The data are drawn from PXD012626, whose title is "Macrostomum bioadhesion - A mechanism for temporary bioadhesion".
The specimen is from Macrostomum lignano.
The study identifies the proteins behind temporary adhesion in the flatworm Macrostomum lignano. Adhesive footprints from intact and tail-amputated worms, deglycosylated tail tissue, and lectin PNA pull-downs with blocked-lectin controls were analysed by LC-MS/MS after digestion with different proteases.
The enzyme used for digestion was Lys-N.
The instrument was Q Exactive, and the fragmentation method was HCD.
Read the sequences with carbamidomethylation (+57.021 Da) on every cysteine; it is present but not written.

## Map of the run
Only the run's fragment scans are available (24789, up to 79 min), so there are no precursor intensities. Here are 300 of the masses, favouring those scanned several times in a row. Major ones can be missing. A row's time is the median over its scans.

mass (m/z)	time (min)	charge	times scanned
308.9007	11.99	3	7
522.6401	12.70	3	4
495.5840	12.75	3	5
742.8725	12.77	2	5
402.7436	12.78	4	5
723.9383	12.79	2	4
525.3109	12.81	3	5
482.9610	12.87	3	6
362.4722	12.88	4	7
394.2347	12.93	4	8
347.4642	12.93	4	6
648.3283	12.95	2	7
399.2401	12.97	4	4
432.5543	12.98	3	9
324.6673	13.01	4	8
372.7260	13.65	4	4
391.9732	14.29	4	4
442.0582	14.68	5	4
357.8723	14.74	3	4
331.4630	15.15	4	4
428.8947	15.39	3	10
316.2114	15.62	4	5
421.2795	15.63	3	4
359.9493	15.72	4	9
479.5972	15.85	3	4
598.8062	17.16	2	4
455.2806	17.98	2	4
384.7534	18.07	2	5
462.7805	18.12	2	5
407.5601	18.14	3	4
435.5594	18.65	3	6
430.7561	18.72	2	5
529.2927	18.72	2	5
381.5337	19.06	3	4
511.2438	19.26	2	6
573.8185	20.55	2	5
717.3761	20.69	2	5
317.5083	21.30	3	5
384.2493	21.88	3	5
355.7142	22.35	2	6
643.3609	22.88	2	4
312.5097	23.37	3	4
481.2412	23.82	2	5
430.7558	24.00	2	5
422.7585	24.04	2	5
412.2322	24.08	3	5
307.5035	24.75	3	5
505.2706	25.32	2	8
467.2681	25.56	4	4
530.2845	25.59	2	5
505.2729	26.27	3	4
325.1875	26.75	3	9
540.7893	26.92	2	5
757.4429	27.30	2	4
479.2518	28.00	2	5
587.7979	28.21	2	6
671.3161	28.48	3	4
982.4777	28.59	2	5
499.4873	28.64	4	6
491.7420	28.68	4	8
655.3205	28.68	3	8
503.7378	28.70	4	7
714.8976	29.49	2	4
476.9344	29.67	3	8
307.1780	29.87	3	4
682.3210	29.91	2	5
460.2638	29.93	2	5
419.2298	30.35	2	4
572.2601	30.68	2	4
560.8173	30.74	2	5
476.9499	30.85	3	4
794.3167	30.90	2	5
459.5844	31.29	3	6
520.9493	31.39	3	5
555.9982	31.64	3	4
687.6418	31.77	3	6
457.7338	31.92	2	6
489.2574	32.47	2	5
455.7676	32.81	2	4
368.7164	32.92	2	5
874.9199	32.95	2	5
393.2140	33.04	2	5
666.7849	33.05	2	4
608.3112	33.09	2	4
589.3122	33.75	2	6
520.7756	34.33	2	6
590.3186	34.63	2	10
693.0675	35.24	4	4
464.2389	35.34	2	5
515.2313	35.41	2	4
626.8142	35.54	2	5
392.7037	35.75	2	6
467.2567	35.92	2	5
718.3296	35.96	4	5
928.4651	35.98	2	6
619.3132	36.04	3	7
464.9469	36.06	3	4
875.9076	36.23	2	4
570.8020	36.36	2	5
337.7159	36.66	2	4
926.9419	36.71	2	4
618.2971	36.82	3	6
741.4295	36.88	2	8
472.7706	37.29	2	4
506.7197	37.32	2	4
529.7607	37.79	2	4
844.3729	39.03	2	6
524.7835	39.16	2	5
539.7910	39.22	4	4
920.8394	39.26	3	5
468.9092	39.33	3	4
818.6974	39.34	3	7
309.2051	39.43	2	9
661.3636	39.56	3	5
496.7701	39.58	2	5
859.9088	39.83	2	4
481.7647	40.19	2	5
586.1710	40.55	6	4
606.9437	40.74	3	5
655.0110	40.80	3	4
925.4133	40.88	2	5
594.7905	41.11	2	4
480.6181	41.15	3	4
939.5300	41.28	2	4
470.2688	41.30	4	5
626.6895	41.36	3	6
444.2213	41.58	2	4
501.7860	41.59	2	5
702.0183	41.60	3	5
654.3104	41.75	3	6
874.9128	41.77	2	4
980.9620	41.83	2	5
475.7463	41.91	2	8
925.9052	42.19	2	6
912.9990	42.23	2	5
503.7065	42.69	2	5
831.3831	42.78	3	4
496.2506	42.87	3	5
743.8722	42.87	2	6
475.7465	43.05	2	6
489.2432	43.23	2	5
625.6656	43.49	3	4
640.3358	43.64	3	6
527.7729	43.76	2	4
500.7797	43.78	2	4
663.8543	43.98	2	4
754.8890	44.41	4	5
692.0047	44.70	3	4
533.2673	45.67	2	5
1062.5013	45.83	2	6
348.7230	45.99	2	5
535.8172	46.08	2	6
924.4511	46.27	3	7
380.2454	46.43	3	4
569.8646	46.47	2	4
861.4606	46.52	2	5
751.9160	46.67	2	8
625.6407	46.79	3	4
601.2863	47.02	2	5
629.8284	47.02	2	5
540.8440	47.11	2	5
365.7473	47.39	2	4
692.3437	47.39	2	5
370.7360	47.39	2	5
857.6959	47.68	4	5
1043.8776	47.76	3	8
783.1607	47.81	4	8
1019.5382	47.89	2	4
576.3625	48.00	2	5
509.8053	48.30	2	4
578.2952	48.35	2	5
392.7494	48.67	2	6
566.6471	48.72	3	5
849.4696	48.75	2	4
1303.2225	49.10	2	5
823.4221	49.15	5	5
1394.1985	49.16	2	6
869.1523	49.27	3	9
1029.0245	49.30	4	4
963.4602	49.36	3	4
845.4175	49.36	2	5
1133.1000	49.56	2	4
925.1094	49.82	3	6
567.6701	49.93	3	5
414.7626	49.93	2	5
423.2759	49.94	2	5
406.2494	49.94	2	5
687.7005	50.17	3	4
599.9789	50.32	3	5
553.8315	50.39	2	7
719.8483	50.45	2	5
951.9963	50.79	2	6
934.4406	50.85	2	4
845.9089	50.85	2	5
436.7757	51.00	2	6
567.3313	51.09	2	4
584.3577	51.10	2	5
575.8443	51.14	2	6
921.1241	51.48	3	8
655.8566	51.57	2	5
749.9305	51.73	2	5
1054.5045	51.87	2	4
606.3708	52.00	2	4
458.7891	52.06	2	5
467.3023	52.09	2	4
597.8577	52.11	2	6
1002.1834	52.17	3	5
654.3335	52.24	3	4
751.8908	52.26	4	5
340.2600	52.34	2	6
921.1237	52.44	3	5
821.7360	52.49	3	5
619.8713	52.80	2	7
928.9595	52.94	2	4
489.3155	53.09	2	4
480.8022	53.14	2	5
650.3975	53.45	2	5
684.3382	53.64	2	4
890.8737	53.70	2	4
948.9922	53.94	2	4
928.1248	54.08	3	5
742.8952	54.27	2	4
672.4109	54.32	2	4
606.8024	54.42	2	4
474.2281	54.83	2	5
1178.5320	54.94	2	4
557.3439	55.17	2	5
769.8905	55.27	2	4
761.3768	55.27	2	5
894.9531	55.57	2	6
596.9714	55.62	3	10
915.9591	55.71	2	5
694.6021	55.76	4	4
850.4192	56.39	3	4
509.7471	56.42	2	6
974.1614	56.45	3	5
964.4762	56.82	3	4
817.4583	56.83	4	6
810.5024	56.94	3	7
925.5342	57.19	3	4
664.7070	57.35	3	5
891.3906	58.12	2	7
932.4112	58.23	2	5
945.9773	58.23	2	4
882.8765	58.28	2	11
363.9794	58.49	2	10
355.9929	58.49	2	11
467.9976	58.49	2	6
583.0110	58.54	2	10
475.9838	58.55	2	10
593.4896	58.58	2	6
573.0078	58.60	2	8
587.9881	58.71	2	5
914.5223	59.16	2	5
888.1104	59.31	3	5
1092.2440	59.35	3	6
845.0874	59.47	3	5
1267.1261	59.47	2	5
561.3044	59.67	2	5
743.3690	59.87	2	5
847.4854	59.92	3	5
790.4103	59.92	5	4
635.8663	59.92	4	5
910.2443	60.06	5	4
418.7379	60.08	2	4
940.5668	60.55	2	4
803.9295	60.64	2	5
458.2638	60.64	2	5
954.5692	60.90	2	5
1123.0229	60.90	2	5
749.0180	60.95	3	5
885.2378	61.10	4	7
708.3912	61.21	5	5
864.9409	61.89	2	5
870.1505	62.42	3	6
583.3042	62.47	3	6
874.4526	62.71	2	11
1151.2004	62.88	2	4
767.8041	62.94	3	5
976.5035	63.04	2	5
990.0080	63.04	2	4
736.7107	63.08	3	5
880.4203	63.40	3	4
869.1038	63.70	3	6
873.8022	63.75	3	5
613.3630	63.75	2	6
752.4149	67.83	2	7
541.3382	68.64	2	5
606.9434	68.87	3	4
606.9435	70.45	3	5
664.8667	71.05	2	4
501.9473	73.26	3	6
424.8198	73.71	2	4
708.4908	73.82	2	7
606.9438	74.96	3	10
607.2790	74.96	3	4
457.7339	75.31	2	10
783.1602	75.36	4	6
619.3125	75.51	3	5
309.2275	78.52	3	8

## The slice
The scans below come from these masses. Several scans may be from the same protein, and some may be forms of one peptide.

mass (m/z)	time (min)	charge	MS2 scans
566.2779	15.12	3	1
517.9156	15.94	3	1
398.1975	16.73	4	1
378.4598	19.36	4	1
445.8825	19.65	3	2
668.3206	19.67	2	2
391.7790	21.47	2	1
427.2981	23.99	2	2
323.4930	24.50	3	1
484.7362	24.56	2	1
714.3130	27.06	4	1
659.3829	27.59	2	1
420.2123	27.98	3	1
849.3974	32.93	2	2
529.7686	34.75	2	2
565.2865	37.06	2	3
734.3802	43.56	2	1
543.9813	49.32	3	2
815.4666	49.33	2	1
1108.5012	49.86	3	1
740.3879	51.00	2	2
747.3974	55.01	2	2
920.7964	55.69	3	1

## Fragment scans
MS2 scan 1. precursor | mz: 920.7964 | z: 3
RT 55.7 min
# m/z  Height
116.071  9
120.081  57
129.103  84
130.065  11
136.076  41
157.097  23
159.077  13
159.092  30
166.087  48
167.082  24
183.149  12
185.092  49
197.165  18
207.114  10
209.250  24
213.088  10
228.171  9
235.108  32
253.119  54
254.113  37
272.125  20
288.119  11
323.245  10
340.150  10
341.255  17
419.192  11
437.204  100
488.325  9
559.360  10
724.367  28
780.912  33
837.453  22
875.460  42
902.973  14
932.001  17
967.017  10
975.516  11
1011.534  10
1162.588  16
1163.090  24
Call: KVIFASDNFWGRSLGAISASTDPSSF
P(correct): 90%
Protein: Ornithine aminotransferase (BOX15_Mlig010577g1, A0A267EC70)
Peak annotations: 120.081 [immonium F], 157.097 [int PS-CO], 159.077 [int AS], 159.092 [immonium W], 166.087 [y1+], 167.082 [int PS-H2O], 185.092 [int PS], 213.088 [int DP], 228.171 [b2+], 235.108 [y2-H2O+], 253.119 [y2+], 254.113 [int PSS-H2O], 272.125 [int PSS], 323.245 [b3-H2O+], 340.150 [y3+], 341.255 [b3+], 419.192 [y4-H2O+], 437.204 [y4+], 488.325 [b4+], 559.360 [b5+], 875.460 [b8+], 932.001 [b17++], 975.516 [b18++], 1162.588 [b22++], 1163.090 [b22++ M+1]

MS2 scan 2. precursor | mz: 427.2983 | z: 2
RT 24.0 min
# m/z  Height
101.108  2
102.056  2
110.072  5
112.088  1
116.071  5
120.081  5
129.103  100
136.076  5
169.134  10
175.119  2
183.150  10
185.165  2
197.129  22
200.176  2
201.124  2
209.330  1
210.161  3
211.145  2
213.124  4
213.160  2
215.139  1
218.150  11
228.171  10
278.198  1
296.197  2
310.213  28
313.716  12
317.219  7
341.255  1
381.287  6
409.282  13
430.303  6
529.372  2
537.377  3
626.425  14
Call: KVPVIVKA
P(correct): 99%
Protein: Large ribosomal subunit protein uL15 (BOX15_Mlig006898g3, A0A267FRJ0)
Peak annotations: 101.108 [a1+], 200.176 [a2+], 201.124 [y2-NH3+], 210.161 [b2-H2O+], 211.145 [b2-NH3+], 218.150 [y2+], 228.171 [b2+], 296.197 [int VPV], 310.213 [b6-NH3++], 313.716 [y6++], 317.219 [y3+], 341.255 [int IVK], 409.282 [int VPVI], 430.303 [y4+], 529.372 [y5+], 537.377 [b5+], 626.425 [y6+]

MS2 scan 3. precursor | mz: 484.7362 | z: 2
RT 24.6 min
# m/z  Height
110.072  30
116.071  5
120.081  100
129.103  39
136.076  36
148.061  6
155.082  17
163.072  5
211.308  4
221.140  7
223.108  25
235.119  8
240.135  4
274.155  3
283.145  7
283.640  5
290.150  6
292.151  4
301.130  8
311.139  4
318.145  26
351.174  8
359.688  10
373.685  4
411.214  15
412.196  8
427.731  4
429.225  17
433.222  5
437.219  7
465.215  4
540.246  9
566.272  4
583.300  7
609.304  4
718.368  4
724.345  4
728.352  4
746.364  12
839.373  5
Call: KYHPGYFG
P(correct): 90%
Protein: Large ribosomal subunit protein uL15 (BOX15_Mlig006898g3, A0A267FRJ0)
Peak annotations: 110.072 [immonium H], 120.081 [immonium F], 136.076 [immonium Y], 155.082 [int PG], 223.108 [y2+], 235.119 [int HP], 274.155 [b2-H2O+], 283.145 [b5-H2O++], 283.640 [b5-NH3++], 292.151 [b5++], 301.130 [int YH], 311.139 [int YF], 318.145 [int PGY], 373.685 [b6++], 411.214 [b3-H2O+], 412.196 [b3-NH3+], 429.225 [b3+], 465.215 [int PGYF], 540.246 [y5+], 566.272 [b5-NH3+], 583.300 [b5+], 718.368 [a6+], 728.352 [b6-H2O+], 746.364 [b6+]

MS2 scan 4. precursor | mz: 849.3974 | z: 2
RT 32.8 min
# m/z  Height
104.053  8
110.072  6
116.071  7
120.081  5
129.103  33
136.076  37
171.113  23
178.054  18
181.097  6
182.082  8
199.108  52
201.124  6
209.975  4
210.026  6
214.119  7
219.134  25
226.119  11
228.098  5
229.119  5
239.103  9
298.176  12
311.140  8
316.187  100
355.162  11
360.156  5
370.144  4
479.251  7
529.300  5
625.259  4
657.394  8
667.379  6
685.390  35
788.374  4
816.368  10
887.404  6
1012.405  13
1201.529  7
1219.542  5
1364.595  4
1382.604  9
Call: KDNQCGIASSASYPTV
P(correct): 90%
Protein: Cathepsin L (A0A1I8GYX4)
Peak annotations: 136.076 [immonium Y], 171.113 [int GI], 181.097 [int PT-H2O], 199.108 [int PT], 201.124 [y2-H2O+], 219.134 [y2+], 226.119 [b2-H2O+], 298.176 [y3-H2O+], 316.187 [y3+], 479.251 [y4+], 788.374 [a7+], 816.368 [b7+], 887.404 [b8+], 1201.529 [b12-H2O+], 1219.542 [b12+], 1364.595 [b13-H2O+], 1382.604 [b13+]
Likely also present: KSLAEGVPQESGGSMGY (2+, m/z 848.90): 182.082 [y1+], 239.103 [y2+], 370.144 [y3+], 529.300 [b5+], 685.390 [b7+], 1012.405 [y10+]

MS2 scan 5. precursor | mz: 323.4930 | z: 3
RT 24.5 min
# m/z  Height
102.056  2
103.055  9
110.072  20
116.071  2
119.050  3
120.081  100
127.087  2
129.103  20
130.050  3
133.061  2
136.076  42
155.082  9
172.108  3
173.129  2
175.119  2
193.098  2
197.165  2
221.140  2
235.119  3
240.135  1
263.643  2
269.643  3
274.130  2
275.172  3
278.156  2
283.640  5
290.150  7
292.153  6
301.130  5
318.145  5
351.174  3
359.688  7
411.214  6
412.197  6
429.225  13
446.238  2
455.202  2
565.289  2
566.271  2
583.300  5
Same neutral mass as scan 3, in a different charge state and at about the same time. Shared peaks include that scan's b3+, b5+ and b5++.
Call: KYHPGYFG
P(correct): 90%
Protein: Large ribosomal subunit protein uL15 (BOX15_Mlig006898g3, A0A267FRJ0)
Peak annotations: 110.072 [immonium H], 120.081 [immonium F], 127.087 [int PG-CO], 136.076 [immonium Y], 155.082 [int PG], 235.119 [int HP], 263.643 [b4++], 283.640 [b5-NH3++], 292.153 [b5++], 301.130 [int YH], 318.145 [int PGY], 411.214 [b3-H2O+], 412.197 [b3-NH3+], 429.225 [b3+], 455.202 [int YHPG], 565.289 [b5-H2O+], 566.271 [b5-NH3+], 583.300 [b5+]

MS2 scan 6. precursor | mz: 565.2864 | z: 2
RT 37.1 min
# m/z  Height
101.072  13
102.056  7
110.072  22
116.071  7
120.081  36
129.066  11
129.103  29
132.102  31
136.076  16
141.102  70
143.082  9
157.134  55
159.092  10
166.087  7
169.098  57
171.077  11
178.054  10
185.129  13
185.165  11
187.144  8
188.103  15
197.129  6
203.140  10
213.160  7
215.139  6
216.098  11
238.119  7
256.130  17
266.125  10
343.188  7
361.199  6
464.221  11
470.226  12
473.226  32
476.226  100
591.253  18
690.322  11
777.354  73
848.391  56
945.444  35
Call: ALPASVDWRD
P(correct): 99%
Protein: Cathepsin L (A0A1I8GYX4)
Peak annotations: 141.102 [int PA-CO], 157.134 [a2+], 159.092 [immonium W], 169.098 [int PA], 185.129 [b2+], 238.119 [int PAS-H2O], 256.130 [int PAS], 343.188 [int WR], 464.221 [y8-H2O++], 470.226 [int PASVD], 473.226 [y8++], 476.226 [y3+], 591.253 [y4+], 690.322 [y5+], 777.354 [y6+], 848.391 [y7+], 945.444 [y8+]

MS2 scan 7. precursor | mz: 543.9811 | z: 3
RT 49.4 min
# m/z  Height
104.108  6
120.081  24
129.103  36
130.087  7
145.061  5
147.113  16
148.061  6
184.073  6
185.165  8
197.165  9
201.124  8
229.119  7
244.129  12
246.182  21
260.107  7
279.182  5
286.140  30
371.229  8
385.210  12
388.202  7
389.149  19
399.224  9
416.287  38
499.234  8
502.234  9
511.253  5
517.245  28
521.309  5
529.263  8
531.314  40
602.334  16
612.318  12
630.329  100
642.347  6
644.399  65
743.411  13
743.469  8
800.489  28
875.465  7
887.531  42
Call: KCVEIISGVIDGLVK
P(correct): 99%
Protein: Ornithine aminotransferase (BOX15_Mlig010577g1, A0A267EC70)
Peak annotations: 129.103 [y1-H2O+], 130.087 [y1-NH3+], 145.061 [int SG], 147.113 [y1+], 201.124 [int IS], 229.119 [int VE], 244.129 [int SGV], 246.182 [y2+], 260.107 [int CV], 286.140 [int IDG], 371.229 [int IISG], 385.210 [int GVID], 388.202 [b3+], 389.149 [int CVE], 399.224 [int IDGL], 416.287 [y4+], 499.234 [b4-H2O+], 502.234 [int CVEI], 517.245 [b4+], 531.314 [y5+], 602.334 [a5+], 612.318 [b5-H2O+], 630.329 [b5+], 644.399 [y6+], 743.411 [b6+], 743.469 [y7+], 800.489 [y8+]

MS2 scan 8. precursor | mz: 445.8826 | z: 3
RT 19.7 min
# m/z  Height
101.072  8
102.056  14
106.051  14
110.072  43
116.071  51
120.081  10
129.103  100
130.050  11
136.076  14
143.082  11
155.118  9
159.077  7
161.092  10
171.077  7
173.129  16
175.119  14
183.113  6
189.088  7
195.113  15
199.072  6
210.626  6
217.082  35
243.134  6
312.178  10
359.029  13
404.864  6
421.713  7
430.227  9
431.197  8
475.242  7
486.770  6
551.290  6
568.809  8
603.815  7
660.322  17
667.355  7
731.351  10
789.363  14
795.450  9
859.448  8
Call: STTGSLEGQHYR
P(correct): 90%
Protein: Cathepsin L (A0A1I8GYX4)
Peak annotations: 101.072 [immonium Q], 102.056 [immonium E], 110.072 [immonium H], 136.076 [immonium Y], 161.092 [a2+], 171.077 [b2-H2O+], 175.119 [y1+], 189.088 [b2+], 475.242 [y3+], 660.322 [y5+], 789.363 [y6+]

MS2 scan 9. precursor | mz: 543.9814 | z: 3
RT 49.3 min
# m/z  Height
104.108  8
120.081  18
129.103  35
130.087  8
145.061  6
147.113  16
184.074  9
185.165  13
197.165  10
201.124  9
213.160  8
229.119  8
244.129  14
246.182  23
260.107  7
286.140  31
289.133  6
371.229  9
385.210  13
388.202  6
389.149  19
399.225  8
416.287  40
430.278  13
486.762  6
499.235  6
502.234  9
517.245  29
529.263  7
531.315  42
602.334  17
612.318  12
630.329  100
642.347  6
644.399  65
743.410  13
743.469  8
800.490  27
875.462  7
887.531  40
The same precursor as scan 7 and at about the same time. Shared peaks include scan 7's b6+, y1+, y2+, y4+, y5+, y6+, y7+ and y8+.
Call: KCVEIISGVIDGLVK
P(correct): 99%
Protein: Ornithine aminotransferase (BOX15_Mlig010577g1, A0A267EC70)
Peak annotations: 129.103 [y1-H2O+], 130.087 [y1-NH3+], 145.061 [int SG], 147.113 [y1+], 185.165 [int VI-CO], 201.124 [int IS], 213.160 [int VI], 229.119 [int VE], 244.129 [int SGV], 246.182 [y2+], 260.107 [int CV], 286.140 [int IDG], 289.133 [b2+], 371.229 [int IISG], 385.210 [int GVID], 388.202 [b3+], 389.149 [int CVE], 399.225 [int IDGL], 416.287 [y4+], 499.235 [b4-H2O+], 502.234 [int CVEI], 517.245 [b4+], 531.315 [y5+], 602.334 [a5+], 612.318 [b5-H2O+], 630.329 [b5+], 644.399 [y6+], 743.410 [b6+], 743.469 [y7+], 800.490 [y8+]

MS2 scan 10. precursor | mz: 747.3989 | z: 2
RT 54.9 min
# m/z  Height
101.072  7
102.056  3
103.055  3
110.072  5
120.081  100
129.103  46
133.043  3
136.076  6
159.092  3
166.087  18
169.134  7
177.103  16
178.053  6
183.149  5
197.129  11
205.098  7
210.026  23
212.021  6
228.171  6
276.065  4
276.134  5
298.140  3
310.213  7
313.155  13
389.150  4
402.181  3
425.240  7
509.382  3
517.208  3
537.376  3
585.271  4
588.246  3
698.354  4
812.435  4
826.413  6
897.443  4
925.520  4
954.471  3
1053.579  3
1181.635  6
Call: KVPVIDCLQAGFF
P(correct): 99%
Protein: Large ribosomal subunit protein uL15 (BOX15_Mlig006898g3, A0A267FRJ0)
Peak annotations: 101.072 [immonium Q], 120.081 [immonium F], 133.043 [immonium C(cam)], 166.087 [y1+], 169.134 [int VP-CO], 177.103 [int GF-CO], 197.129 [int VP], 205.098 [int GF], 228.171 [b2+], 276.065 [int DC], 276.134 [int AGF], 310.213 [int PVI], 313.155 [y2+], 389.150 [int IDC], 402.181 [int CLQ], 425.240 [int PVID], 509.382 [a5+], 517.208 [int DCLQ], 537.376 [b5+], 585.271 [int PVIDC], 698.354 [int PVIDCL], 812.435 [b7+], 925.520 [b8+], 1053.579 [b9+], 1181.635 [b11+]

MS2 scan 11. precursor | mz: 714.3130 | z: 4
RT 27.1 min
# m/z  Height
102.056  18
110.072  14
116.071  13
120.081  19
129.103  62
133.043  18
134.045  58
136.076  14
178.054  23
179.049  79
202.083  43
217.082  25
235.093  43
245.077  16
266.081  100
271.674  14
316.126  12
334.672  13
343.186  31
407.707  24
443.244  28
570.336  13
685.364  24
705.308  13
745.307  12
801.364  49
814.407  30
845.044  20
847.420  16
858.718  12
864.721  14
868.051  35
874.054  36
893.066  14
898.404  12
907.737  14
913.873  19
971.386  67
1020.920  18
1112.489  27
Call: KREGVDEVDEEDREDLDRTDMSTD
P(correct): 90%
Protein: Perilipin (A0A1I8G1B2)
Peak annotations: 102.056 [immonium E], 134.045 [y1+], 217.082 [y2-H2O+], 235.093 [y2+], 245.077 [int DE], 334.672 [b6-NH3++], 343.186 [b6++], 407.707 [b7++], 570.336 [b5+], 685.364 [b6+], 801.364 [b20+++], 814.407 [b7+], 845.044 [b21+++], 874.054 [b22+++], 907.737 [b23+++], 913.873 [y15++], 971.386 [y16++], 1020.920 [y17++]

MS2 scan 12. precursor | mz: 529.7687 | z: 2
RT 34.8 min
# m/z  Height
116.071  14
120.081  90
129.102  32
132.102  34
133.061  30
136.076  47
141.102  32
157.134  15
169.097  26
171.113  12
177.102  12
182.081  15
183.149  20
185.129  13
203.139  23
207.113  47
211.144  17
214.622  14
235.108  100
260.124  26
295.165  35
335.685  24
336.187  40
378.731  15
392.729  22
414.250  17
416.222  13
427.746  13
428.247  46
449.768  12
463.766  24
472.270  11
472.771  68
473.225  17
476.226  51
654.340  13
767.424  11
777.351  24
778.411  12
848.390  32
Relative to scan 6, this peptide measures about 71.04 Da lighter. The peaks in common include that scan's y3+, y6+, y7+ and y8++.
Call: LPASVDWRD
P(correct): 85%
Protein: Cathepsin L (A0A1I8GYX4)
Peak annotations: 183.149 [a2+], 211.144 [b2+], 473.225 [y8++], 476.226 [y3+], 777.351 [y6+], 848.390 [y7+]

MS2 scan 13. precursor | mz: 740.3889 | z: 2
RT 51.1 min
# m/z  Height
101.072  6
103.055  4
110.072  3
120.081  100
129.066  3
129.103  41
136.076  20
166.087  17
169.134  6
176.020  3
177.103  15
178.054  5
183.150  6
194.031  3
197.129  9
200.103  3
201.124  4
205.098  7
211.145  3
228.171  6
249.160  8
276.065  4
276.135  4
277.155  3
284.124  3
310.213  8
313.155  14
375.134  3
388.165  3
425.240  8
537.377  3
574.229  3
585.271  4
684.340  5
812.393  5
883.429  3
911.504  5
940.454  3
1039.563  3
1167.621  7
Call: KVPVIDCVQAGFF
P(correct): 99%
Protein: a variant or close relative of Large ribosomal subunit protein uL15 (BOX15_Mlig006898g3, A0A267FRJ0)
Peak annotations: 101.072 [immonium Q], 120.081 [immonium F], 129.066 [int AG], 166.087 [y1+], 169.134 [int VP-CO], 177.103 [int GF-CO], 197.129 [int VP], 200.103 [int QA], 205.098 [int GF], 211.145 [b2-NH3+], 228.171 [b2+], 276.065 [int DC], 276.135 [int AGF], 310.213 [int PVI], 313.155 [y2+], 375.134 [int DCV], 388.165 [int CVQ], 425.240 [int PVID], 537.377 [b5+], 585.271 [int PVIDC], 684.340 [int PVIDCV], 911.504 [b8+], 1039.563 [b9+], 1167.621 [b11+]

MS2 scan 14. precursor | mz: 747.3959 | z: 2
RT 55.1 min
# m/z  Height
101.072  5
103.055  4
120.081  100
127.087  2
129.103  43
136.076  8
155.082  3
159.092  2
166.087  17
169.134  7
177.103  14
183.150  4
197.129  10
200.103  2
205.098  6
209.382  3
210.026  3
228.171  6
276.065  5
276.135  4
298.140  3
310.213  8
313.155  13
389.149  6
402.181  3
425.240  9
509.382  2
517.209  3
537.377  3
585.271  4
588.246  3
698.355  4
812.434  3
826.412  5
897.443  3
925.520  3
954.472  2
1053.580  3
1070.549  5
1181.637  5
The same precursor as scan 10 and at about the same time. Shared peaks include that scan's b2+, b5+, b7+, b8+, b9+, b11+, y1+ and y2+.
Call: KVPVIDCLQAGFF
P(correct): 99%
Protein: Large ribosomal subunit protein uL15 (BOX15_Mlig006898g3, A0A267FRJ0)
Peak annotations: 101.072 [immonium Q], 120.081 [immonium F], 166.087 [y1+], 169.134 [int VP-CO], 177.103 [int GF-CO], 197.129 [int VP], 200.103 [int QA], 205.098 [int GF], 228.171 [b2+], 276.065 [int DC], 276.135 [int AGF], 310.213 [int PVI], 313.155 [y2+], 389.149 [int IDC], 402.181 [int CLQ], 425.240 [int PVID], 509.382 [a5+], 517.209 [int DCLQ], 537.377 [b5+], 585.271 [int PVIDC], 698.355 [int PVIDCL], 812.434 [b7+], 925.520 [b8+], 1053.580 [b9+], 1181.637 [b11+]

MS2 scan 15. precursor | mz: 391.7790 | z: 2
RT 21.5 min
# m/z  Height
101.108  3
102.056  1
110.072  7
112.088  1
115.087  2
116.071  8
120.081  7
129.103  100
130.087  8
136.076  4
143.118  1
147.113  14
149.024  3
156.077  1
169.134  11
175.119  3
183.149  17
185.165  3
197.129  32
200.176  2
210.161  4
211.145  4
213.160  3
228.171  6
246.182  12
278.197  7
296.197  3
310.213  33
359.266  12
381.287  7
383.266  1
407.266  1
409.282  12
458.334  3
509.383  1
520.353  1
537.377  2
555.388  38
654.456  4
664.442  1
Compared with scan 2, the neutral mass is about 71.04 Da lighter. The peaks in common include that scan's b2+ and b5+. Moved by the same mass: scan 2's y2+ to 147.113 (y1+ here), y3+ to 246.182 (y2+ here), y4+ to 359.266 (y3+ here), y5+ to 458.334 (y4+ here), y6+ to 555.388 (y5+ here).
Call: KVPVIVK
P(correct): 99%
Protein: Large ribosomal subunit protein uL15 (BOX15_Mlig006898g3, A0A267FRJ0)
Peak annotations: 101.108 [a1+], 129.103 [y1-H2O+], 130.087 [y1-NH3+], 147.113 [y1+], 169.134 [int VP-CO], 185.165 [int VI-CO], 197.129 [int VP], 200.176 [a2+], 210.161 [b2-H2O+], 211.145 [b2-NH3+], 213.160 [int VI], 228.171 [b2+], 246.182 [y2+], 278.197 [y5++], 296.197 [int VPV], 310.213 [b6-NH3++], 359.266 [y3+], 383.266 [parent-NH3++], 407.266 [b4-NH3+], 409.282 [int VPVI], 458.334 [y4+], 509.383 [a5+], 520.353 [b5-NH3+], 537.377 [b5+], 555.388 [y5+], 654.456 [y6+]

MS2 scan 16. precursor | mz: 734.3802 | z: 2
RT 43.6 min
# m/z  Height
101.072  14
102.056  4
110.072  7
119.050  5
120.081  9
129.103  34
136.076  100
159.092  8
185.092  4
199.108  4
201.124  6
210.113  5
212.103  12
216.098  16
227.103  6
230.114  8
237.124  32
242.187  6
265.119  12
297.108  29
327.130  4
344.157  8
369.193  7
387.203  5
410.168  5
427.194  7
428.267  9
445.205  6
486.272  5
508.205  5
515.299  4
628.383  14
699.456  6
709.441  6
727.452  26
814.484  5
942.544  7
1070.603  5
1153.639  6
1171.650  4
Call: KLWSLVSQQTYD
P(correct): 99%
Protein: Large ribosomal subunit protein uL15 (BOX15_Mlig006898g3, A0A267FRJ0)
Peak annotations: 101.072 [immonium Q], 136.076 [immonium Y], 159.092 [immonium W], 201.124 [int SL], 212.103 [int QT-H2O], 216.098 [int SQ], 230.114 [int QT], 237.124 [int TY-CO], 242.187 [b2+], 265.119 [int TY], 297.108 [y2+], 344.157 [int SQQ], 369.193 [int LWS-H2O], 387.203 [int LWS], 428.267 [b3+], 445.205 [int SQQT], 486.272 [int WSLV], 508.205 [y4-H2O+], 515.299 [b4+], 628.383 [b5+], 699.456 [a6+], 709.441 [b6-H2O+], 727.452 [b6+], 814.484 [b7+], 942.544 [b8+], 1070.603 [b9+], 1153.639 [b10-H2O+], 1171.650 [b10+]

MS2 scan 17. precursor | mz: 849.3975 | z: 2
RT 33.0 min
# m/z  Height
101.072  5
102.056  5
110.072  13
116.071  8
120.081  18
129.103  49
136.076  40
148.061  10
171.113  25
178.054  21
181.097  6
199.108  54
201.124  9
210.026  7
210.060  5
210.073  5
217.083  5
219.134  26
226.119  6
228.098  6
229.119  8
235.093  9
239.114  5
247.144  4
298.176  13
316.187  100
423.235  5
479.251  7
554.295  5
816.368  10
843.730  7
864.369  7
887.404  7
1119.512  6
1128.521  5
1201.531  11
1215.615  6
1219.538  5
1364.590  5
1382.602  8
The same precursor as scan 4 and at about the same time. The peaks in common include scan 4's b7+, b8+, b12+, b13+, y2+, y3+ and y4+.
Call: KDNQCGIASSASYPTV
P(correct): 90%
Protein: Cathepsin L (A0A1I8GYX4)
Peak annotations: 101.072 [immonium Q], 136.076 [immonium Y], 171.113 [int GI], 181.097 [int PT-H2O], 199.108 [int PT], 201.124 [y2-H2O+], 219.134 [y2+], 226.119 [b2-H2O+], 298.176 [y3-H2O+], 316.187 [y3+], 479.251 [y4+], 816.368 [b7+], 887.404 [b8+], 1201.531 [b12-H2O+], 1219.538 [b12+], 1364.590 [b13-H2O+], 1382.602 [b13+]

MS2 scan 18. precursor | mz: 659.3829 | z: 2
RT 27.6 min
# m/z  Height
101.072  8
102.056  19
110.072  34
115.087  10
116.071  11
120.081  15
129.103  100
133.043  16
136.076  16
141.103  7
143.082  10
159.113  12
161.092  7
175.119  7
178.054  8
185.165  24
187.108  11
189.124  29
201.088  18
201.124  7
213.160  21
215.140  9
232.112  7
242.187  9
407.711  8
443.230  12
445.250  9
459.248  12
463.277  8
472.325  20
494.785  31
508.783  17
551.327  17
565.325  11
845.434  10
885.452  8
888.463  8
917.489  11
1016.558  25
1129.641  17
Call: KIKSVGGSCVLVA
P(correct): 90%
Protein: Large ribosomal subunit protein uL15 (BOX15_Mlig006898g3, A0A267FRJ0)
Peak annotations: 133.043 [immonium C(cam)], 189.124 [y2+], 242.187 [b2+], 459.248 [b9++], 508.783 [b10++], 565.325 [b11++], 917.489 [b9+], 1016.558 [b10+], 1129.641 [b11+]

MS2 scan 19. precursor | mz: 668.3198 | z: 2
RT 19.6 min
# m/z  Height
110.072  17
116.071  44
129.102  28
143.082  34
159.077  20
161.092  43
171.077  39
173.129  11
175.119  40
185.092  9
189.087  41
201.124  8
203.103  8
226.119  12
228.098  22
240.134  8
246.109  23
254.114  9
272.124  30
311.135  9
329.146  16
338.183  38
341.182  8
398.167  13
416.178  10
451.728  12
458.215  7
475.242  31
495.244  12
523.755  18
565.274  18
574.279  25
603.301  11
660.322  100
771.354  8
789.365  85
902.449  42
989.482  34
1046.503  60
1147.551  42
The same neutral mass as scan 8, in a different charge state and at about the same time. The peaks in common include that scan's b2+, y1+, y3+, y5+ and y6+.
Call: STTGSLEGQHYR
P(correct): 99%
Protein: Cathepsin L (A0A1I8GYX4)
Peak annotations: 110.072 [immonium H], 159.077 [int TG], 161.092 [a2+], 171.077 [b2-H2O+], 173.129 [int SL-CO], 175.119 [y1+], 185.092 [int TT-H2O], 189.087 [b2+], 201.124 [int SL], 203.103 [int TT], 228.098 [int TGS-H2O], 246.109 [int TGS], 272.124 [b3-H2O+], 329.146 [b4-H2O+], 338.183 [y2+], 416.178 [b5-H2O+], 451.728 [y7++], 458.215 [y3-NH3+], 475.242 [y3+], 495.244 [y8++], 523.755 [y9++], 565.274 [y10-H2O++], 574.279 [y10++], 603.301 [y4+], 660.322 [y5+], 771.354 [y6-H2O+], 789.365 [y6+], 902.449 [y7+], 989.482 [y8+], 1046.503 [y9+], 1147.551 [y10+]

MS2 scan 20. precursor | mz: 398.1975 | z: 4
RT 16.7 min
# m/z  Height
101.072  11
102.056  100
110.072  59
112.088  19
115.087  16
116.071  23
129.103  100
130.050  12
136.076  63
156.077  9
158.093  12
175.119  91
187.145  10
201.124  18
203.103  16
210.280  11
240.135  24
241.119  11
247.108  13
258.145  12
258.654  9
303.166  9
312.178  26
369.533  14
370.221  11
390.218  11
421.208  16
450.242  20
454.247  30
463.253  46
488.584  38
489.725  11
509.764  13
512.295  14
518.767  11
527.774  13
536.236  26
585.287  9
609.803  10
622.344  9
Call: KEYDEEGARSIHR
P(correct): 99%
Protein: Actin (A0A1I8IVW6)
Peak annotations: 102.056 [immonium E], 110.072 [immonium H], 112.088 [immonium R-NH3], 136.076 [immonium Y], 158.093 [y1-NH3+], 175.119 [y1+], 201.124 [int SI], 240.135 [b2-H2O+], 241.119 [b2-NH3+], 258.145 [b2+], 312.178 [y2+], 370.221 [y6++], 390.218 [y7-NH3++], 421.208 [b3+], 454.247 [y8-H2O++], 463.253 [y8++], 512.295 [y4+], 518.767 [y9-H2O++], 527.774 [y9++], 536.236 [b4+], 585.287 [y10++]

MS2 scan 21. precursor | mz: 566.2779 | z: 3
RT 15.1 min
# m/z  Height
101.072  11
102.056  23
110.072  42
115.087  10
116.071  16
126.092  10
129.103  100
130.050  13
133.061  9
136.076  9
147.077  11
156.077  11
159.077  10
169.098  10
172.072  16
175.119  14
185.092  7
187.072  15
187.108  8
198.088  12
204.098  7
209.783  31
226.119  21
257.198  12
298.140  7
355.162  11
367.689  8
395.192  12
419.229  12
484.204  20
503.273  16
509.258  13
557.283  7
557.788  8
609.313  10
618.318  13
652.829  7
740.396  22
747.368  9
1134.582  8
Call: KKPQEEPPAETSNGNA
P(correct): 90%
Protein: a variant or close relative of Perilipin (A0A1I8G1B2)
Peak annotations: 101.072 [immonium Q], 102.056 [immonium E], 129.103 [b2++], 187.072 [y2-NH3+], 204.098 [y2+], 257.198 [b2+], 298.140 [int PAE], 355.162 [int PQE], 395.192 [int EPPA], 419.229 [b7++], 484.204 [int PQEE], 503.273 [b9++], 609.313 [b11-H2O++], 618.318 [b11++], 652.829 [b12-H2O++], 740.396 [b6+], 747.368 [b14++], 1134.582 [b10+]

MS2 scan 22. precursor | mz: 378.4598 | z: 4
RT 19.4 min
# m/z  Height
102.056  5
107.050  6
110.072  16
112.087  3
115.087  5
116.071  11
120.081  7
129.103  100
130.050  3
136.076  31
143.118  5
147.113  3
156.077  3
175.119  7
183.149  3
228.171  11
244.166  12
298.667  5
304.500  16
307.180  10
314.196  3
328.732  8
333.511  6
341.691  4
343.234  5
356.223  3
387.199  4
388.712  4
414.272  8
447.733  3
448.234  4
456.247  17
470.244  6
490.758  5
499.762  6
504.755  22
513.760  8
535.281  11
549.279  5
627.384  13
Call: KRGRDYYSAAVKP
P(correct): 99%
Protein: Perilipin (A0A1I8G1B2)
Peak annotations: 112.087 [immonium R-NH3], 116.071 [y1+], 136.076 [immonium Y], 244.166 [y2+], 298.667 [b5-NH3++], 307.180 [b5++], 343.234 [y3+], 388.712 [b6++], 414.272 [y4+], 470.244 [b7++], 504.755 [b8-H2O++], 513.760 [b8++], 549.279 [b9++]

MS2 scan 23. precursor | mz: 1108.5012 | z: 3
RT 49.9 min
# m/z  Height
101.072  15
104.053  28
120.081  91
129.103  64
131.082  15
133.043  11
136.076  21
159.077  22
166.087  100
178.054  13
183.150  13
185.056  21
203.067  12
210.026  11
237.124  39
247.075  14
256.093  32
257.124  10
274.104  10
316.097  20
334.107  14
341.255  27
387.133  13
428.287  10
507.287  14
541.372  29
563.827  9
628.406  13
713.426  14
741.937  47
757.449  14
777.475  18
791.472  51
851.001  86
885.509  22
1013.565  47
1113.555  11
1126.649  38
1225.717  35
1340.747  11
Call: KLVSLSEQQLVDCSGSYGNQGCNGGLMDSAF isolated at M+2
P(correct): 40%
Also possible: KLVSLSEQQLVDCSGSYGNQGCN(+0.98)GGLMDSAF isolated at M+1 (40%); KLVSLSEQQLVDCSGSYGN(+0.98)QGCNGGLMDSAF isolated at M+1 (10%)
The extra dalton could be deamidation or an isotope peak.
Protein: Cathepsin L (A0A1I8GYX4)
Peak annotations (best match): 101.072 [immonium Q], 104.053 [immonium M], 120.081 [immonium F], 131.082 [int SA-CO], 133.043 [immonium C(cam)], 136.076 [immonium Y], 159.077 [int SA], 166.087 [y1+], 185.056 [int DS-H2O], 203.067 [int DS], 237.124 [y2+], 247.075 [int MD], 256.093 [int DSA-H2O], 257.124 [int QQ], 274.104 [int DSA], 316.097 [int MDS-H2O], 334.107 [int MDS], 341.255 [b3+], 428.287 [b4+], 507.287 [b9++], 541.372 [b5+], 563.827 [b10++], 628.406 [b6+], 757.449 [b7+], 885.509 [b8+], 1013.565 [b9+], 1126.649 [b10+], 1225.717 [b11+], 1340.747 [b12+]

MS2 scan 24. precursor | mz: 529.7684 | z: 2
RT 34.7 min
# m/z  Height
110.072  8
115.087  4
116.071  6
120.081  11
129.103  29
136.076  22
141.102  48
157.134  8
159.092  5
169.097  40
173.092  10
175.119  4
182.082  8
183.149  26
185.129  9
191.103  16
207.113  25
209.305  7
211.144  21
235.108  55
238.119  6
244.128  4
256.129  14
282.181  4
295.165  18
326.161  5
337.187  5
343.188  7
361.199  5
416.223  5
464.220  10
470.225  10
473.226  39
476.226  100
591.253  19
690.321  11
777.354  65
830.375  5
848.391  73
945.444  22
Same precursor as scan 12 and at about the same time. The peaks in common include scan 12's b2+, y3+, y6+, y7+ and y8++.
Call: LPASVDWRD
P(correct): 99%
Protein: Cathepsin L (A0A1I8GYX4)
Peak annotations: 141.102 [int PA-CO], 159.092 [immonium W], 169.097 [int PA], 183.149 [a2+], 211.144 [b2+], 238.119 [int PAS-H2O], 256.129 [int PAS], 282.181 [b3+], 343.188 [int WR], 464.220 [y8-H2O++], 470.225 [int PASVD], 473.226 [y8++], 476.226 [y3+], 591.253 [y4+], 690.321 [y5+], 777.354 [y6+], 830.375 [y7-H2O+], 848.391 [y7+], 945.444 [y8+]

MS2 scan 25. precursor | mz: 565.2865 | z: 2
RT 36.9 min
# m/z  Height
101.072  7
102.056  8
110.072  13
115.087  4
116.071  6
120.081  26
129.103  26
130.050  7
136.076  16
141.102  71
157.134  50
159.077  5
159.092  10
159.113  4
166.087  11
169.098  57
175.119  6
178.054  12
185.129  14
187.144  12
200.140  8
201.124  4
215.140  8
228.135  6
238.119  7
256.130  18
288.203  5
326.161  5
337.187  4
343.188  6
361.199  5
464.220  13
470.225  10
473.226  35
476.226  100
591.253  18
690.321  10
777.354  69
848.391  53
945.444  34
The same precursor as scan 6 and at about the same time. The peaks in common include scan 6's b2+, y3+, y4+, y5+, y6+, y7+, y8+ and y8++.
Call: ALPASVDWRD
P(correct): 99%
Protein: Cathepsin L (A0A1I8GYX4)
Peak annotations: 141.102 [int PA-CO], 157.134 [a2+], 159.077 [int AS], 159.092 [immonium W], 169.098 [int PA], 185.129 [b2+], 238.119 [int PAS-H2O], 256.130 [int PAS], 343.188 [int WR], 464.220 [y8-H2O++], 470.225 [int PASVD], 473.226 [y8++], 476.226 [y3+], 591.253 [y4+], 690.321 [y5+], 777.354 [y6+], 848.391 [y7+], 945.444 [y8+]

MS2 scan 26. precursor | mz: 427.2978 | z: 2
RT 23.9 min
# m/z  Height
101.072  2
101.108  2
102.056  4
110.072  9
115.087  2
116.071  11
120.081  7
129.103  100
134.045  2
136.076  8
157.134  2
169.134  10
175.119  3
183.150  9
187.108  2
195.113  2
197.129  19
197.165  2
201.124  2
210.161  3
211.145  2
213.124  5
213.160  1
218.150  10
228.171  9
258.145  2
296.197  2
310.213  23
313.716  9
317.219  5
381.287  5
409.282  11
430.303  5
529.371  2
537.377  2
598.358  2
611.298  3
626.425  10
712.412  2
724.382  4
The same precursor as scan 2 and at about the same time. Recurring here: scan 2's b2+, b5+, y2+, y3+, y4+, y5+, y6+ and y6++.
Call: KVPVIVKA
P(correct): 99%
Protein: Large ribosomal subunit protein uL15 (BOX15_Mlig006898g3, A0A267FRJ0)
Peak annotations: 101.108 [a1+], 201.124 [y2-NH3+], 210.161 [b2-H2O+], 211.145 [b2-NH3+], 218.150 [y2+], 228.171 [b2+], 296.197 [int VPV], 310.213 [b6-NH3++], 313.716 [y6++], 317.219 [y3+], 409.282 [int VPVI], 430.303 [y4+], 529.371 [y5+], 537.377 [b5+], 626.425 [y6+]

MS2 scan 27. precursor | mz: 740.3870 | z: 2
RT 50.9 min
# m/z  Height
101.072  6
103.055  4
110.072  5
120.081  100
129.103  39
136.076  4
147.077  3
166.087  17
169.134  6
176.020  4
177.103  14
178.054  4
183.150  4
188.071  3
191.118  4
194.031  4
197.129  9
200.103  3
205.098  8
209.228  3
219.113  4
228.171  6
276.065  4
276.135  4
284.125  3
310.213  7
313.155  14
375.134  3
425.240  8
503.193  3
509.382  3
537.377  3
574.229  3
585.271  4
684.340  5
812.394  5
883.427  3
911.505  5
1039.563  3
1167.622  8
Same precursor as scan 13 and at about the same time. Shared peaks include scan 13's b2+, b5+, b8+, b9+, b11+, y1+ and y2+.
Call: KVPVIDCVQAGFF
P(correct): 99%
Protein: a variant or close relative of Large ribosomal subunit protein uL15 (BOX15_Mlig006898g3, A0A267FRJ0)
Peak annotations: 101.072 [immonium Q], 120.081 [immonium F], 166.087 [y1+], 169.134 [int VP-CO], 177.103 [int GF-CO], 197.129 [int VP], 200.103 [int QA], 205.098 [int GF], 228.171 [b2+], 276.065 [int DC], 276.135 [int AGF], 310.213 [int PVI], 313.155 [y2+], 375.134 [int DCV], 425.240 [int PVID], 503.193 [int DCVQ], 509.382 [a5+], 537.377 [b5+], 585.271 [int PVIDC], 684.340 [int PVIDCV], 911.505 [b8+], 1039.563 [b9+], 1167.622 [b11+]

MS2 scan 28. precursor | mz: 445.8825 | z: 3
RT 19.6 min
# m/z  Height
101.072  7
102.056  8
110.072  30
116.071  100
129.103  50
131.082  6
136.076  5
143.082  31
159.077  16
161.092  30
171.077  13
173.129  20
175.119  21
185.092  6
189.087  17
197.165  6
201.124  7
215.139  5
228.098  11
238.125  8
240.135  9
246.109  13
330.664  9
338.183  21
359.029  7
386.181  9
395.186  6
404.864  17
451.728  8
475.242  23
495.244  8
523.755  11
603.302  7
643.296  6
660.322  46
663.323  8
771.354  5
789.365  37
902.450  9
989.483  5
The same precursor as scan 8 and at about the same time. The peaks in common include scan 8's b2+, y1+, y3+, y5+ and y6+.
Call: STTGSLEGQHYR
P(correct): 99%
Protein: Cathepsin L (A0A1I8GYX4)
Peak annotations: 101.072 [immonium Q], 102.056 [immonium E], 110.072 [immonium H], 131.082 [int TG-CO], 136.076 [immonium Y], 159.077 [int TG], 161.092 [a2+], 171.077 [b2-H2O+], 173.129 [int SL-CO], 175.119 [y1+], 189.087 [b2+], 201.124 [int SL], 228.098 [int TGS-H2O], 238.125 [y3++], 246.109 [int TGS], 330.664 [y5++], 338.183 [y2+], 386.181 [y6-H2O++], 395.186 [y6++], 451.728 [y7++], 475.242 [y3+], 495.244 [y8++], 523.755 [y9++], 603.302 [y4+], 643.296 [y5-NH3+], 660.322 [y5+], 771.354 [y6-H2O+], 789.365 [y6+], 902.450 [y7+], 989.483 [y8+]

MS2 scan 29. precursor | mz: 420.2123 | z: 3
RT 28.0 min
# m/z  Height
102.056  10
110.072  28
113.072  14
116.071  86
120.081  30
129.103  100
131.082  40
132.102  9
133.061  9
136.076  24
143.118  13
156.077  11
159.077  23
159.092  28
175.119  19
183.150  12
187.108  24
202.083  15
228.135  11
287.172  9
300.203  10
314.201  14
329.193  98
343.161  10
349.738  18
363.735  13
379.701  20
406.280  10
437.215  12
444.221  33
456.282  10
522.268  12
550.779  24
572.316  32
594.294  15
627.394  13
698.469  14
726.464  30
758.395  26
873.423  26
Call: ASGGLDWKDGPR
P(correct): 99%
Protein: Ornithine aminotransferase (BOX15_Mlig010577g1, A0A267EC70)
Peak annotations: 131.082 [a2+], 159.077 [b2+], 159.092 [immonium W], 175.119 [y1+], 202.083 [int SGG], 228.135 [int GGL], 329.193 [y3+], 343.161 [int GGLD], 379.701 [y6++], 437.215 [y7++], 444.221 [y4+], 522.268 [y9++], 550.779 [y10++], 572.316 [y5+], 594.294 [y11++], 758.395 [y6+], 873.423 [y7+]

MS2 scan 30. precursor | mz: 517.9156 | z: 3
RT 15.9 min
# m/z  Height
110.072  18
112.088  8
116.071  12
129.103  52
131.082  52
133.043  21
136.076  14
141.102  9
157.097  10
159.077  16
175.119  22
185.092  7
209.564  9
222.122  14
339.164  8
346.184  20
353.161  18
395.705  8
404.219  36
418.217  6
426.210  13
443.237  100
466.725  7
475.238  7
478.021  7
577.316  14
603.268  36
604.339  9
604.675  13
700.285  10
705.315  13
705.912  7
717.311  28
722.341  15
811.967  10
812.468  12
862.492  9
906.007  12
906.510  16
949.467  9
Call: KRYCNLNCPGNR
P(correct): 99%
Protein: WSC domain-containing protein (BOX15_Mlig003972g1, A0A267GK10)
Peak annotations: 112.088 [immonium R-NH3], 133.043 [immonium C(cam)], 136.076 [immonium Y], 175.119 [y1+], 222.122 [y4++], 346.184 [y3+], 353.161 [b5-NH3++], 418.217 [b6++], 426.210 [y4-NH3+], 443.237 [y4+], 466.725 [b7-NH3++], 475.238 [b7++], 603.268 [y5+], 700.285 [y6-NH3+], 705.315 [b5-NH3+], 717.311 [y6+], 722.341 [b5+], 949.467 [b7+]

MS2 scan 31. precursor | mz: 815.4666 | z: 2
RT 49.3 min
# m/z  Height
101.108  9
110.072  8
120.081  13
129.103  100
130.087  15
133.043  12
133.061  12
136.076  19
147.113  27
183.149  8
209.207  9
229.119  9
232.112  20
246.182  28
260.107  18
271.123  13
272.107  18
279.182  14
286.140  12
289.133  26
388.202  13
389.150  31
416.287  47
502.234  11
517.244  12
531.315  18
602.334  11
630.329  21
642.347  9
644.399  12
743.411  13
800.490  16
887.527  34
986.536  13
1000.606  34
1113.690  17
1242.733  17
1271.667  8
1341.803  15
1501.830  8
Same neutral mass as scan 7, at another charge and at about the same time. The peaks in common include that scan's b5+, b6+, y1+, y2+, y4+, y5+, y6+ and y8+.
Call: KCVEIISGVIDGLVK
P(correct): 99%
Protein: Ornithine aminotransferase (BOX15_Mlig010577g1, A0A267EC70)
Peak annotations: 101.108 [a1+], 129.103 [y1-H2O+], 130.087 [y1-NH3+], 133.043 [immonium C(cam)], 147.113 [y1+], 229.119 [int VE], 232.112 [int CV-CO], 246.182 [y2+], 260.107 [int CV], 271.123 [b2-H2O+], 272.107 [b2-NH3+], 286.140 [int IDG], 289.133 [b2+], 388.202 [b3+], 389.150 [int CVE], 416.287 [y4+], 502.234 [int CVEI], 517.244 [b4+], 531.315 [y5+], 602.334 [a5+], 630.329 [b5+], 644.399 [y6+], 743.411 [b6+], 800.490 [y8+], 887.527 [y9+], 986.536 [b9+], 1000.606 [y10+], 1113.690 [y11+], 1242.733 [y12+], 1271.667 [b12+], 1341.803 [y13+], 1501.830 [y14+]

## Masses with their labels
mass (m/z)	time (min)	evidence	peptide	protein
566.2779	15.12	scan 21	KKPQEEPPAETSNGNA	a variant or close relative of Perilipin (A0A1I8G1B2)
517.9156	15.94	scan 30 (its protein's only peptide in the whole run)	KRYCNLNCPGNR	WSC domain-containing protein (A0A267GK10) (rests on one peptide)
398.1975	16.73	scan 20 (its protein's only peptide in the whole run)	KEYDEEGARSIHR	Actin (A0A1I8IVW6) (rests on one peptide)
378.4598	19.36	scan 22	KRGRDYYSAAVKP	Perilipin (A0A1I8G1B2)
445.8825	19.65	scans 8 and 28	STTGSLEGQHYR	Cathepsin L (A0A1I8GYX4)
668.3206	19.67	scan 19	STTGSLEGQHYR	Cathepsin L (A0A1I8GYX4)
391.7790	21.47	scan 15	KVPVIVK	Large ribosomal subunit protein uL15 (A0A267FRJ0)
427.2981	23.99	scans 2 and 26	KVPVIVKA	Large ribosomal subunit protein uL15 (A0A267FRJ0)
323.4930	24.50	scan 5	KYHPGYFG	Large ribosomal subunit protein uL15 (A0A267FRJ0)
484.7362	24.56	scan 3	KYHPGYFG	Large ribosomal subunit protein uL15 (A0A267FRJ0)
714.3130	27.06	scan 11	KREGVDEVDEEDREDLDRTDMSTD	Perilipin (A0A1I8G1B2)
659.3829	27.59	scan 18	KIKSVGGSCVLVA	Large ribosomal subunit protein uL15 (A0A267FRJ0)
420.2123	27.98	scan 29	ASGGLDWKDGPR	Ornithine aminotransferase (A0A267EC70)
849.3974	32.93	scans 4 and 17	KDNQCGIASSASYPTV	Cathepsin L (A0A1I8GYX4)
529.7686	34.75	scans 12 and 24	LPASVDWRD	Cathepsin L (A0A1I8GYX4)
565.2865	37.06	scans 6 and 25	ALPASVDWRD	Cathepsin L (A0A1I8GYX4)
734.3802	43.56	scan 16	KLWSLVSQQTYD	Large ribosomal subunit protein uL15 (A0A267FRJ0)
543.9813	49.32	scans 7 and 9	KCVEIISGVIDGLVK	Ornithine aminotransferase (A0A267EC70)
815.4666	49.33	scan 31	KCVEIISGVIDGLVK	Ornithine aminotransferase (A0A267EC70)
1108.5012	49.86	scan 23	KLVSLSEQQLVDCSGSYGNQGCNGGLMDSAF isolated at M+2 (uncertain)	Cathepsin L (A0A1I8GYX4)
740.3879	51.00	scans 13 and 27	KVPVIDCVQAGFF	a variant or close relative of Large ribosomal subunit protein uL15 (A0A267FRJ0)
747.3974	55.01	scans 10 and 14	KVPVIDCLQAGFF	Large ribosomal subunit protein uL15 (A0A267FRJ0)
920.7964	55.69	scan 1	KVIFASDNFWGRSLGAISASTDPSSF	Ornithine aminotransferase (A0A267EC70)

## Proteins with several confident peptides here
- Scans 1, 7, 9, 29 and 31: 3 peptides of Ornithine aminotransferase (BOX15_Mlig010577g1, A0A267EC70). These scans cover residues 28-39, 174-199 and 430-444 of its 444 residues.
- Scans 2, 3, 5, 10, 13, 14, 15, 16, 18, 26 and 27: 7 peptides of Large ribosomal subunit protein uL15 (BOX15_Mlig006898g3, A0A267FRJ0) or of its close relatives.
- Scans 4, 6, 8, 12, 17, 19, 23, 24, 25 and 28: 5 peptides of Cathepsin L (A0A1I8GYX4). These scans cover residues 198-207, 227-238, 242-272 and 400-415 of its 415 residues.
- Scans 11, 21 and 22: 3 peptides of Perilipin (A0A1I8G1B2) or of its close relatives.